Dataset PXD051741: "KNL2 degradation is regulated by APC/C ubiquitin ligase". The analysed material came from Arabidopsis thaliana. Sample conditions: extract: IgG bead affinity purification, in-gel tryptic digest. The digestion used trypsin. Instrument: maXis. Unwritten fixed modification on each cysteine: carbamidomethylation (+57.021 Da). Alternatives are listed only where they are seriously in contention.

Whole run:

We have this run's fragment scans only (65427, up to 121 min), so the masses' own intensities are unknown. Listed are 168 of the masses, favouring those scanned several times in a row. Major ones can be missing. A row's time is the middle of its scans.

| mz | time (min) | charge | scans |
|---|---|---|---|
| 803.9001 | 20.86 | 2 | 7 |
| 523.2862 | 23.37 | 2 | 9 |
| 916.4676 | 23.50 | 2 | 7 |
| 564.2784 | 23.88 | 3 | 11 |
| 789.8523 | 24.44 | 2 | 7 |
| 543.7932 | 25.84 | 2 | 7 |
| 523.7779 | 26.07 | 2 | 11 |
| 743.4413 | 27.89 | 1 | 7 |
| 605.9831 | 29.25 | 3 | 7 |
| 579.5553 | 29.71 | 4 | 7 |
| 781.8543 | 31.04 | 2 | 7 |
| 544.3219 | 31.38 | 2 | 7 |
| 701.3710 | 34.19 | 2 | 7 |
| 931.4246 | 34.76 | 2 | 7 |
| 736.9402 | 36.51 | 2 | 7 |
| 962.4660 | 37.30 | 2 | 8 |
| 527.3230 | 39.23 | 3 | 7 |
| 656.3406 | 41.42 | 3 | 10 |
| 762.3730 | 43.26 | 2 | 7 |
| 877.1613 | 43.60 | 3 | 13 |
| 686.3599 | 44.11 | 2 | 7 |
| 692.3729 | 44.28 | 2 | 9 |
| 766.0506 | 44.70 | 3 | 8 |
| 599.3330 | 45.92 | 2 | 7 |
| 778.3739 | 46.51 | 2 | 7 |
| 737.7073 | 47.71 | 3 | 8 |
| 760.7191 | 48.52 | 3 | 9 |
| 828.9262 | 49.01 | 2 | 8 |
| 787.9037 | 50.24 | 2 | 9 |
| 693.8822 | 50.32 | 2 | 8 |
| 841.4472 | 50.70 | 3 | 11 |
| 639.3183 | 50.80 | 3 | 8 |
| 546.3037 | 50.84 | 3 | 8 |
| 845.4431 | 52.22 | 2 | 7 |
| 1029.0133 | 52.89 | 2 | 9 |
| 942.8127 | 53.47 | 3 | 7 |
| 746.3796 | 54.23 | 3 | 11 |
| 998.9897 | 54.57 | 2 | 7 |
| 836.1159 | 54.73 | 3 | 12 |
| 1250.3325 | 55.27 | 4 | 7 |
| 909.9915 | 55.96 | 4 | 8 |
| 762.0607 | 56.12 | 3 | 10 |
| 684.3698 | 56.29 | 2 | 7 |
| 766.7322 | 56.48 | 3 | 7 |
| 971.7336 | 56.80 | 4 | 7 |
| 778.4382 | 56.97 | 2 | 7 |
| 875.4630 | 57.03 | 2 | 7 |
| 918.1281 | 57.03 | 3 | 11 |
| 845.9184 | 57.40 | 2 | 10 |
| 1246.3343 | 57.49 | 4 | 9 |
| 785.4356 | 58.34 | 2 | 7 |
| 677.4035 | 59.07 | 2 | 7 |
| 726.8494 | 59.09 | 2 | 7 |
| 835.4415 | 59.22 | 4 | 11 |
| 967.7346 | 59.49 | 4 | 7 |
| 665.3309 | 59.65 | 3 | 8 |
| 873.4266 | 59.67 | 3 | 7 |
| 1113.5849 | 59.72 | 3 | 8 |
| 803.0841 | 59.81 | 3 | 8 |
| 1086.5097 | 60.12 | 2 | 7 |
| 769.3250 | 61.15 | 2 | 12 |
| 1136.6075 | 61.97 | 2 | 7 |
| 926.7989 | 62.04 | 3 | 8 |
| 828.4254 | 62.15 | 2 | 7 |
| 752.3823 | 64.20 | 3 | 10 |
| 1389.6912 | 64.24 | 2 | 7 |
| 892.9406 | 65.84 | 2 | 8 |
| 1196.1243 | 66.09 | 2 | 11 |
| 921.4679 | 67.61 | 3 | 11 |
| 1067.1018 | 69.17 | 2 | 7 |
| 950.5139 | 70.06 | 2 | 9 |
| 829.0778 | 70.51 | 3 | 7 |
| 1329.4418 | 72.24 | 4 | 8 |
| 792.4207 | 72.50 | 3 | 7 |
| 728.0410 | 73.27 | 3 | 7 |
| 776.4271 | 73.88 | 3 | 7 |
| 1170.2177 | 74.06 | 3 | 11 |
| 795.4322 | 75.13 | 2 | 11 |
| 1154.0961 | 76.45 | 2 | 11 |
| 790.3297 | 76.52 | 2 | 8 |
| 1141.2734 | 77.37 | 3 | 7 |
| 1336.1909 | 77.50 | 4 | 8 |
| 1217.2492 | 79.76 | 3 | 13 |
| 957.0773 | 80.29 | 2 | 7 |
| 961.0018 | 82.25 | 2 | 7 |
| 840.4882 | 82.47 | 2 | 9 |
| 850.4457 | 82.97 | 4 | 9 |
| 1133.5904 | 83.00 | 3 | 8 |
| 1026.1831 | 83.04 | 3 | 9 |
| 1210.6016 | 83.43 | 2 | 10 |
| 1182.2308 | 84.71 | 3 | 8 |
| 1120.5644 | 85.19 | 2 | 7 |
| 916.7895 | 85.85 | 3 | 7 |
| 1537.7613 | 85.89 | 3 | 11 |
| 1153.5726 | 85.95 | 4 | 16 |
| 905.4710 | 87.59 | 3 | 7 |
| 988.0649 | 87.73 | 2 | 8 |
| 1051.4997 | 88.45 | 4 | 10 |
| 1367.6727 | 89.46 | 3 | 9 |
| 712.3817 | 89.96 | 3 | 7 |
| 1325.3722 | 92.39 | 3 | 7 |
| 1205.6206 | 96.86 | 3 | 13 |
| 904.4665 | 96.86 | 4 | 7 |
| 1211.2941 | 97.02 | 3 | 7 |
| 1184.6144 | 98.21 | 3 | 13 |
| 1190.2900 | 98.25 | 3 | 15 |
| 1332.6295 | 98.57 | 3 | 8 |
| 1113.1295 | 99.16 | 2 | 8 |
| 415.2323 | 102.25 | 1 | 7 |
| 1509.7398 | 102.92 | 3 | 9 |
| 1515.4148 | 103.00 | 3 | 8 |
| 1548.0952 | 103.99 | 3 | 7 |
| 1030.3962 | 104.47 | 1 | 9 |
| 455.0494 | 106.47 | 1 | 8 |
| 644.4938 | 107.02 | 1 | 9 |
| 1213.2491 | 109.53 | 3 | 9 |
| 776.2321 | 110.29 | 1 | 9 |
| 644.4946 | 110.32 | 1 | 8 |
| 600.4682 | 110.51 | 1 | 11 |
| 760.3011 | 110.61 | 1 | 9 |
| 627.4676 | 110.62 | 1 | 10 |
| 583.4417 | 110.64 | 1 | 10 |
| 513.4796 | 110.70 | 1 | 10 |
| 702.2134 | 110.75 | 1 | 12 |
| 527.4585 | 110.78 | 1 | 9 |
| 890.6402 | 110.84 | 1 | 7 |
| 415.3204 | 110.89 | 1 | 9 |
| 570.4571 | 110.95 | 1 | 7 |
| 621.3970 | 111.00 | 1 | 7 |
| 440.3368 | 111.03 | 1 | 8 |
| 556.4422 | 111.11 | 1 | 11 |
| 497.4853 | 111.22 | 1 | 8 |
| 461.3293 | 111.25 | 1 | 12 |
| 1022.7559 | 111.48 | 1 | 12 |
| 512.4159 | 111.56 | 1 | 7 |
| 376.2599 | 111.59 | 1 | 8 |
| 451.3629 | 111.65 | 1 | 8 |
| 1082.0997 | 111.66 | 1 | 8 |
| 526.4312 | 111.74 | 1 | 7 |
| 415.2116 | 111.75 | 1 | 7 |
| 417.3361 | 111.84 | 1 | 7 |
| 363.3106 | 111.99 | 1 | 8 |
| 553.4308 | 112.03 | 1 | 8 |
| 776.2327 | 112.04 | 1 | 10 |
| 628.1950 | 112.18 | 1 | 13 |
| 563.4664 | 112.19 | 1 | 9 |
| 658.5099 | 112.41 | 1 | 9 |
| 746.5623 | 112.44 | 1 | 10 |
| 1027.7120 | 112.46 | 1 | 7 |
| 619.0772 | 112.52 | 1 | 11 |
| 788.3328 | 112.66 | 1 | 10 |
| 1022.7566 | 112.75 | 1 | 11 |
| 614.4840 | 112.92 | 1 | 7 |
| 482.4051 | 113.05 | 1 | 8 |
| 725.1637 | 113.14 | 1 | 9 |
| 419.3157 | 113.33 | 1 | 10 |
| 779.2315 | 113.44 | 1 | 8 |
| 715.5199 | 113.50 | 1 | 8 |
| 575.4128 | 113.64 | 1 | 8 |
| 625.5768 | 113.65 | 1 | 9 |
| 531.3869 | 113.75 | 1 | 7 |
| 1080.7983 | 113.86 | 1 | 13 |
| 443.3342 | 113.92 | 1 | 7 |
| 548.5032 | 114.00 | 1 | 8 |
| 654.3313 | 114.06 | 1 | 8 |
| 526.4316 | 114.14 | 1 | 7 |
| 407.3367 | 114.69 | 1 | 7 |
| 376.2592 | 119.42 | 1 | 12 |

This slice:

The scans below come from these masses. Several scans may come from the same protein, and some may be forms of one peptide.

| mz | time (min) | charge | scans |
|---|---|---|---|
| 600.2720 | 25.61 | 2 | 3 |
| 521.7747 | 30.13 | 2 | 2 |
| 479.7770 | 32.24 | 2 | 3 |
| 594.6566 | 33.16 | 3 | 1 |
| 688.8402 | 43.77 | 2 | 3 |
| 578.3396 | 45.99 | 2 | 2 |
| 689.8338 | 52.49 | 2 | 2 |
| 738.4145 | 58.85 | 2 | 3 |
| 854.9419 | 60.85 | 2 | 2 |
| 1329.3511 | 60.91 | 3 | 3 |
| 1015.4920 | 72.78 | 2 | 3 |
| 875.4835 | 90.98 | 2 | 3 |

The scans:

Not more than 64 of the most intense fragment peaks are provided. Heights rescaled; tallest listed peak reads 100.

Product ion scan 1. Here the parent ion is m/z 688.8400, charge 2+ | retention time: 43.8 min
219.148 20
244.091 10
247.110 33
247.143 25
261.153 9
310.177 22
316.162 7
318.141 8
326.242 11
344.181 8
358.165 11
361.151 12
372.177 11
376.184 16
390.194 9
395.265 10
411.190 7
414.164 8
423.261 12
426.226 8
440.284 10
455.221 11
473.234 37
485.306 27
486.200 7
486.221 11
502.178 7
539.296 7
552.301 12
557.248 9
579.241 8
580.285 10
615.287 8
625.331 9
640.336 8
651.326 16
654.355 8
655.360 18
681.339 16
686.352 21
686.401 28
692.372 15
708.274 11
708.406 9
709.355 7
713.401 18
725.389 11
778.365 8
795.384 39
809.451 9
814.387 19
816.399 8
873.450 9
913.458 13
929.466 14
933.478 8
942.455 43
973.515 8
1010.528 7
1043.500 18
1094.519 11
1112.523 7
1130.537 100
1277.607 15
Peak labels: 310.18 is y2 +YK, 423.26 is y3 +L, 552.30 is y4 +E, 681.34 is y5 +E, 795.38 is y6 +N, 942.46 is y7 +F, 1043.50 is y8 +T, 1130.54 is y9 +S, 1277.61 is y10 +F, 247.14 is b2 +VF, 778.37 is y6-NH3, 1112.52 is y9-H2O, 557.25 is y9-NH3²⁺, 316.16 is b3-H2O, 219.15 is a2, 372.18 is int(EEL), 486.22 is int(NEEL)
Candidates:
* VFSTFNEELYK (prob. 99%)
Source protein: Topless-related protein 3 (TPR3, Q84JM4)

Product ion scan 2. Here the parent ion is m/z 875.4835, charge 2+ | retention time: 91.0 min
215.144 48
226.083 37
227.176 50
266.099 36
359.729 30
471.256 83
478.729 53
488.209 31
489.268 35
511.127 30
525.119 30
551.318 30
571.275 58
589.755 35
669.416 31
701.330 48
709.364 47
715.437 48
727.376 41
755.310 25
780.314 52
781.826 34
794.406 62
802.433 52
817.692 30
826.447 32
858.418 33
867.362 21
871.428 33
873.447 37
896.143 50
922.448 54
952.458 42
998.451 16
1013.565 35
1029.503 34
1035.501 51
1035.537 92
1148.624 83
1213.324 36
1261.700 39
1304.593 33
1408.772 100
Peak labels: 922.45 is y7, 1035.54 is y8 +L, 1148.62 is y9 +I, 1261.70 is y10 +L, 1408.77 is y11 +F, 489.27 is b4, 715.44 is b6 +LI, 471.26 is b4-H2O
Candidates:
* ELVFLILQFLEEEK (prob. 90%)
Source protein: Topless-related protein 3 (TPR3, Q84JM4)

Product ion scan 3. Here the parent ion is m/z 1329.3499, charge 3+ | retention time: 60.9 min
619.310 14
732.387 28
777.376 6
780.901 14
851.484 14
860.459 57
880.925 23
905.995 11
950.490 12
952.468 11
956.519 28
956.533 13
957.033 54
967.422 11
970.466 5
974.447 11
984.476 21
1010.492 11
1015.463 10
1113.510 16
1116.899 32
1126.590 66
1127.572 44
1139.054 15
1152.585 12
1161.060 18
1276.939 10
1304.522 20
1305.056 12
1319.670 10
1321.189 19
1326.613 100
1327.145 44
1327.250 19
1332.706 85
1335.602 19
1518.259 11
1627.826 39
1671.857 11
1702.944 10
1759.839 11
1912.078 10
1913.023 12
Peak labels: 780.90 is y15²⁺, 619.31 is b6, 732.39 is b7 +L, 1319.67 is b26²⁺, 1627.83 is b32²⁺
Candidates:
* ISPSAYLPQGNQGLSPLVVAAHPQDPNQFAVGLNDGSVK (prob. 60%)
Source protein: Topless-related protein 3 (TPR3, Q84JM4), if the peptide is right

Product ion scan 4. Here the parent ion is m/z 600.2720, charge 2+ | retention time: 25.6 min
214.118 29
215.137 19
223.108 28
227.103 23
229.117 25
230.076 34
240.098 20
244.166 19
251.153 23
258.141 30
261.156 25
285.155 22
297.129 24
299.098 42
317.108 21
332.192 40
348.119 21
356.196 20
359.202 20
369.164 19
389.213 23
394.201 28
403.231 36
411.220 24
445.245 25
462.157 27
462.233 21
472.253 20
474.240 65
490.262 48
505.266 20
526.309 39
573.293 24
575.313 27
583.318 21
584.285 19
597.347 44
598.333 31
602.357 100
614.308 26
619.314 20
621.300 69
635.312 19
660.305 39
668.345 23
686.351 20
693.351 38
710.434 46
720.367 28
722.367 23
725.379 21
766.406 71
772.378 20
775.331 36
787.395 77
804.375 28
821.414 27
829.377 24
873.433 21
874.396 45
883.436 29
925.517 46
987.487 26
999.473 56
Peak labels: 261.16 is y3 +GGK, 332.19 is y4 +A, 403.23 is y5 +A, 490.26 is y6 +S, 621.30 is y7 +M, 720.37 is y8 +V, 883.44 is y9 +Y, 230.08 is b2 +ND, 317.11 is b3 +S, 472.25 is y6-H2O, 299.10 is b3-H2O, 462.16 is b4-H2O
Candidates:
* NDSYVMSAAGGK (prob. 99%)
Source protein: Topless-related protein 3 (TPR3, Q84JM4)

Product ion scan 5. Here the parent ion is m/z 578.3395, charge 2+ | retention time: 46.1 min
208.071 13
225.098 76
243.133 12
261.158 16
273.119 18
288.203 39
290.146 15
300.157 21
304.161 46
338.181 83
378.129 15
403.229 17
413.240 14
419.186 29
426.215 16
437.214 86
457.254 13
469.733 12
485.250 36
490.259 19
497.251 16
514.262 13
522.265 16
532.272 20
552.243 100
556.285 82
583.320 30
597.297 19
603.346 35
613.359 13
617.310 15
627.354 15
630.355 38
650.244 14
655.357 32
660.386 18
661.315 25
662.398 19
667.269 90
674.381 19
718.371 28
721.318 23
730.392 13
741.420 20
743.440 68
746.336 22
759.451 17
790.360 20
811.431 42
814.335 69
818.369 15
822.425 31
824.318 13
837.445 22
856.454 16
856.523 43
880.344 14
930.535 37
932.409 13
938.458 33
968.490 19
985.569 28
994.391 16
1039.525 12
Peak labels: 288.20 is y2 +LR, 403.23 is y3 +D, 630.36 is y5 +VQ, 743.44 is y6 +L, 856.52 is y7 +I, 985.57 is y8 +E, 300.16 is b3 +AVE, 413.24 is b4 +I, 514.26 is y4-NH3
Candidates:
* AVEILVQDLR (prob. 99%)
Source protein: Topless-related protein 3 (TPR3, Q84JM4)
Further peaks fit a co-eluting peptide: IAMYAIDSLR, charge 2, m/z 576.81; its peaks: 490.26 is y4, 603.35 is y5, 674.38 is y6, 837.45 is y7, 968.49 is y8, 1039.53 is y9

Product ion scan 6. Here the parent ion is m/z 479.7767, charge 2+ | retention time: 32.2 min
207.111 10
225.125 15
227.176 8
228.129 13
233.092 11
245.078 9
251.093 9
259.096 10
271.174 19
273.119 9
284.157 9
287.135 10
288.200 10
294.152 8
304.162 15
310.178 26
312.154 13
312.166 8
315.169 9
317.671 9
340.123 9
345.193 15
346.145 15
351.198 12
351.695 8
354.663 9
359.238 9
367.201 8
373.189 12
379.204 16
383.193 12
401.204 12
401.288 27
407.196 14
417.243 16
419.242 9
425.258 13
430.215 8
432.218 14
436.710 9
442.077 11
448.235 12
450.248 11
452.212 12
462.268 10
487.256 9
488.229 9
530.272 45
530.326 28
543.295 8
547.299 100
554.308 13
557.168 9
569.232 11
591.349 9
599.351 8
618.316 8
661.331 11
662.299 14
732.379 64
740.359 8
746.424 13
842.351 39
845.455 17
Peak labels: 379.20 is y3 +GFR, 450.25 is y4 +A, 547.30 is y5 +P, 661.33 is y6 +N, 732.38 is y7 +A, 845.46 is y8 +L, 227.18 is b2 +IL, 530.27 is y5-NH3, 373.19 is int(PAGF)
Candidates:
* ILANPAGFR (prob. 99%)
Source protein: Topless-related protein 3 (TPR3, Q84JM4)

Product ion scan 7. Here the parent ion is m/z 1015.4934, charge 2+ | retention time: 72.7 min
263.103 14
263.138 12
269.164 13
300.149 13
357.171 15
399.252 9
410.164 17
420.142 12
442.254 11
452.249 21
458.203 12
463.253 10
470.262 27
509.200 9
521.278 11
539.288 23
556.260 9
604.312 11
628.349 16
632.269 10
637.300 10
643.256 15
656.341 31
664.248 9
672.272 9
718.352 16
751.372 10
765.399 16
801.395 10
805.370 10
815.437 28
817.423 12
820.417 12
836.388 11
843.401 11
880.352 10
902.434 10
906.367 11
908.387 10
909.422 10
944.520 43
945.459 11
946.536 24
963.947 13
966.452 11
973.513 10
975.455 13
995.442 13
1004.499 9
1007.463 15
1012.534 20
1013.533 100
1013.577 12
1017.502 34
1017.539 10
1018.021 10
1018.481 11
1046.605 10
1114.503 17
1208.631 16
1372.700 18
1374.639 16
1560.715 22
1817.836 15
Peak labels: 452.25 is y4, 539.29 is y5 +S, 815.44 is y7 +YL, 1374.64 is y12, 1560.72 is y13 +W, 1817.84 is y16 +AGE, 909.42 is y16²⁺, 470.26 is b5, 656.34 is b6 +W, 1114.50 is b10, 521.28 is y5-H2O, 836.39 is y14-H2O²⁺, 628.35 is a6
Candidates:
* VLAGEWDDVETYLSGFTK (prob. 90%)
Source protein: Topless-related protein 3 (TPR3, Q84JM4)

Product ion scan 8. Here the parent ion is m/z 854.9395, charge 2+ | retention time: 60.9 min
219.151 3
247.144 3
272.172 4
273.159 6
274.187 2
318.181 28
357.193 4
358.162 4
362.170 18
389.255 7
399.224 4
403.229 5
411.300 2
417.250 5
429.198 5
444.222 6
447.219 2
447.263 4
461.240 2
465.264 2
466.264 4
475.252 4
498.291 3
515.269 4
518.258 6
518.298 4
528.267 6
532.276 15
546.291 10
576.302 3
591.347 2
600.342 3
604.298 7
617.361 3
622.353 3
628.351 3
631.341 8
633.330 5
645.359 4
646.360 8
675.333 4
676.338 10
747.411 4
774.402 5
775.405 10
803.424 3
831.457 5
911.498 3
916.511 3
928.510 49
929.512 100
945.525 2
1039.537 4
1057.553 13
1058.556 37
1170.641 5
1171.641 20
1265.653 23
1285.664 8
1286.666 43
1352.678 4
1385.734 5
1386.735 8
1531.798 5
Peak labels: 466.26 is y4, 622.35 is y6 +GV, 1265.65 is y12, 633.33 is y12²⁺, 1352.68 is y13 +S, 357.19 is b3 +VAW, 444.22 is b4 +S
Candidates:
* VAWSPDGNFIGVAFTK (prob. 90%)
Source protein: Topless-related protein 3 (TPR3, Q84JM4)

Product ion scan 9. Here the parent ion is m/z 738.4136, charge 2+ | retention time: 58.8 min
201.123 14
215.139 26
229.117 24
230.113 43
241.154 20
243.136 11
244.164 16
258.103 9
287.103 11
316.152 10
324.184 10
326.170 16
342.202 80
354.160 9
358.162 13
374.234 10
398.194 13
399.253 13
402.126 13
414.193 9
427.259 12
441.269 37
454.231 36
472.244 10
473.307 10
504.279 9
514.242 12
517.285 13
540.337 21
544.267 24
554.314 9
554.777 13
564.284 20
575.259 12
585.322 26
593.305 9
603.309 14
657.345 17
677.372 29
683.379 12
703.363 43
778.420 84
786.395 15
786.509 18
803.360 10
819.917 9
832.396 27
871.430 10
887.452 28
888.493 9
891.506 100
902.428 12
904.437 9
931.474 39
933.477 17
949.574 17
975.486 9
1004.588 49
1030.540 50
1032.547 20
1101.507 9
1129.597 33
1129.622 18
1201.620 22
Peak labels: 564.28 is y4, 677.37 is y5 +L, 778.42 is y6 +T, 891.51 is y7 +L, 1004.59 is y8 +L, 243.14 is b2 +EI, 472.24 is b4 +TQ, 585.32 is b5 +L, 326.17 is b3-H2O, 454.23 is b4-H2O, 215.14 is a2
Candidates:
* EITQLLTLQNFR (prob. 99%)
Source protein: Topless-related protein 3 (TPR3, Q84JM4)

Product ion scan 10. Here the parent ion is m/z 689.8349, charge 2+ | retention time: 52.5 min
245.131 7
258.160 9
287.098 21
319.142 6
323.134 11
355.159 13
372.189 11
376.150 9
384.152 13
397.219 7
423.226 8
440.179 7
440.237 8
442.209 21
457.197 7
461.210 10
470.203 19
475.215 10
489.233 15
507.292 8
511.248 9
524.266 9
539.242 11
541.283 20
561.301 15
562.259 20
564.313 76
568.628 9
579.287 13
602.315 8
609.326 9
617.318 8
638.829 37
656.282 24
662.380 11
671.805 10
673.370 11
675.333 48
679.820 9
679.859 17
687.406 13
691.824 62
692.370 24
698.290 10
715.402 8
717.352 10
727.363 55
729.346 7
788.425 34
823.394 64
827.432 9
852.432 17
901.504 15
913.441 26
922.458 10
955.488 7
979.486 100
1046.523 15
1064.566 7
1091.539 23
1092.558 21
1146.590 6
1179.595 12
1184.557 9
Peak labels: 561.30 is y5, 823.39 is y7 +FD, 922.46 is y8 +V, 979.49 is y9 +G, 1092.56 is y10 +I, 287.10 is b3 +DGN, 457.20 is b5 +IG, 440.18 is b5-NH3, 539.24 is b6-NH3
Candidates:
* DGNIGVFDADSLR (prob. 90%)
Source protein: Topless-related protein 3 (TPR3, Q84JM4)

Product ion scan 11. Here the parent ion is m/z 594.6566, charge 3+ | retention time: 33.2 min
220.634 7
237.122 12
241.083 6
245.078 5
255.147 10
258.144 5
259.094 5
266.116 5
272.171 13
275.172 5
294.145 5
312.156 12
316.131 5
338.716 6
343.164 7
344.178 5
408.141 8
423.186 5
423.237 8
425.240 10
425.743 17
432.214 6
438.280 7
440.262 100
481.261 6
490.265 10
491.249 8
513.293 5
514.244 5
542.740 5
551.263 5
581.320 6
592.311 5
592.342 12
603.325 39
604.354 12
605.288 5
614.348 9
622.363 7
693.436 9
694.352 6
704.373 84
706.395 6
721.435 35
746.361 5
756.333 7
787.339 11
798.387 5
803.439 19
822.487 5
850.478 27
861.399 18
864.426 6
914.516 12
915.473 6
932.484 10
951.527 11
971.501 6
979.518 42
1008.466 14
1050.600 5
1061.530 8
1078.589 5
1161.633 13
Peak labels: 272.17 is y2 +PR, 440.26 is y4 +PA, 220.63 is y4²⁺, 603.33 is y5 +Y, 704.37 is y6 +T, 803.44 is y7 +V, 932.48 is y8 +E, 1061.53 is y9 +E, 438.28 is b4, 622.36 is b6 +PS, 721.44 is b7 +V, 850.48 is b8 +E, 425.74 is b8²⁺, 979.52 is b9 +E, 490.27 is b9²⁺, 1078.59 is b10 +V, 255.15 is y2-NH3, 423.24 is y4-NH3, 344.18 is y6-NH3²⁺, 604.35 is b6-H2O, 481.26 is b9-H2O²⁺, 1161.63 is b11-H2O, 581.32 is b11-H2O²⁺, 693.44 is a7, 822.49 is a8, 951.53 is a9, 1050.60 is a10, 241.08 is int(EE-H2O), 259.09 is int(EE)
Candidates:
* LRPAPSVEEVTYPAPR (prob. 99%)
Source protein: Topless-related protein 3 (TPR3, Q84JM4)

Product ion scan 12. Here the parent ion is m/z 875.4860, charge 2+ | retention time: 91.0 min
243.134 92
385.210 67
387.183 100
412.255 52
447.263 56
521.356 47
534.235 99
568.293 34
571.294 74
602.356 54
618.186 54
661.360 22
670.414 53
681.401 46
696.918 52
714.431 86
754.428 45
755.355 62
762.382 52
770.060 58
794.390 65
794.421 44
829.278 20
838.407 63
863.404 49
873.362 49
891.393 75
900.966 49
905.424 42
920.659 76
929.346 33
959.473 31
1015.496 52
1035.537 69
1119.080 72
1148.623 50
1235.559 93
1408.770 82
The same precursor as scan 2 and at about the same time. Shared peaks include that scan's y8, y9 and y11.
Peak labels: 534.24 is y4, 794.39 is y6 +FL, 1035.54 is y8 +LQ, 1148.62 is y9 +I, 1408.77 is y11 +FL, 754.43 is y12²⁺ +V, 243.13 is b2 +EL, 602.36 is b5 +VFL, 387.18 is y3-H2O, 905.42 is y7-NH3
Candidates:
* ELVFLILQFLEEEK (prob. 90%)
Source protein: Topless-related protein 3 (TPR3, Q84JM4)

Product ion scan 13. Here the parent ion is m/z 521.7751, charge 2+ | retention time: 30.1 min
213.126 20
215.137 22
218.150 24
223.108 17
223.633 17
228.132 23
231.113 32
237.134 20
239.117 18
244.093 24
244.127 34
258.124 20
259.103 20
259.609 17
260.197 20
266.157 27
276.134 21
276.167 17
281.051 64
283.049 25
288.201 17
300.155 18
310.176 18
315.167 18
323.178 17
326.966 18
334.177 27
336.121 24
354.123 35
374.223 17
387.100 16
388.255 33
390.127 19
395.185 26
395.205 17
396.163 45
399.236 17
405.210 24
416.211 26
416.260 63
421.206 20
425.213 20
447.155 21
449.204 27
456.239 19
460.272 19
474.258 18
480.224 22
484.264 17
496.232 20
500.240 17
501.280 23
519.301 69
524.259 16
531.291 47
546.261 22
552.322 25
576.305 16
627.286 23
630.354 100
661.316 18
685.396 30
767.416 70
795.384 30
Peak labels: 288.20 is y2 +LR, 416.26 is y3 +Q, 531.29 is y4 +D, 630.35 is y5 +V, 767.42 is y6 +H, 276.13 is b2 +QF, 627.29 is b5 +HVD, 399.24 is y3-NH3, 258.12 is b2-H2O, 259.10 is b2-NH3, 395.19 is b3-H2O, 396.16 is b3-NH3
Candidates:
* QFHVDQLR (prob. 98%)
Source protein: Topless-related protein 3 (TPR3, Q84JM4)

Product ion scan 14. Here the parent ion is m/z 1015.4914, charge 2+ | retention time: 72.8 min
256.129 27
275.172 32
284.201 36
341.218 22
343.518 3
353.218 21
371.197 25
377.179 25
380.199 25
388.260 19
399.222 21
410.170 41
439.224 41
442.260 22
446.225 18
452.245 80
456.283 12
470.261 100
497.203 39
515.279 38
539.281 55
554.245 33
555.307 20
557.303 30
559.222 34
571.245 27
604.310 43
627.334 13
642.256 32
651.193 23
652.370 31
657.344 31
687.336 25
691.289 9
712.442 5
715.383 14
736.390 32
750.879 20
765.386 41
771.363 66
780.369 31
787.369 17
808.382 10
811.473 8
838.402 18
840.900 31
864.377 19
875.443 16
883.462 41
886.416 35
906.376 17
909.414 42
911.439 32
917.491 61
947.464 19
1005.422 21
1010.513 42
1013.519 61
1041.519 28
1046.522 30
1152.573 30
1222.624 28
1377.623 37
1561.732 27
Same precursor as scan 7 and at about the same time. Recurring here: that scan's b5, y4, y5 and y16²⁺.
Peak labels: 452.25 is y4, 539.28 is y5 +S, 652.37 is y6 +L, 909.41 is y16²⁺, 284.20 is b3 +VLA, 341.22 is b4 +G, 470.26 is b5 +E, 771.36 is b7 +WD
Candidates:
* VLAGEWDDVETYLSGFTK (prob. 90%)
Source protein: Topless-related protein 3 (TPR3, Q84JM4)

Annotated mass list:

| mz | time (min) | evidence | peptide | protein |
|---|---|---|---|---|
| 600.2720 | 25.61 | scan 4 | NDSYVMSAAGGK | TPR3 |
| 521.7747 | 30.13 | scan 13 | QFHVDQLR | TPR3 |
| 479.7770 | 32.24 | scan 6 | ILANPAGFR | TPR3 |
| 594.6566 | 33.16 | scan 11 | LRPAPSVEEVTYPAPR | TPR3 |
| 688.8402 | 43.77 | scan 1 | VFSTFNEELYK | TPR3 |
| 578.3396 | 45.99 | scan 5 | AVEILVQDLR | TPR3 |
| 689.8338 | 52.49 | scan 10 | DGNIGVFDADSLR | TPR3 |
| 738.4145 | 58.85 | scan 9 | EITQLLTLQNFR | TPR3 |
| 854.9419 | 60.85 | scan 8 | VAWSPDGNFIGVAFTK | TPR3 |
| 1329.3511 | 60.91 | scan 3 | ISPSAYLPQGNQGLSPLVVAAHPQDPNQFAVGLNDGSVK (uncertain) | TPR3, if the peptide is right |
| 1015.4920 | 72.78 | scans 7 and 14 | VLAGEWDDVETYLSGFTK | TPR3 |
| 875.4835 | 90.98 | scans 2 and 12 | ELVFLILQFLEEEK | TPR3 |

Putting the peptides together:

- Scans 1, 2, 4, 5, 6, 7, 8, 9, 10, 11, 12, 13 and 14: 11 peptides of Topless-related protein 3 (TPR3, Q84JM4). These scans cover residues 7-20, 45-62, 93-125, 309-324, 413-428, 656-664, 831-842, 959-966 and 1017-1029 of its 1108 residues. Scan 3 may belong here too.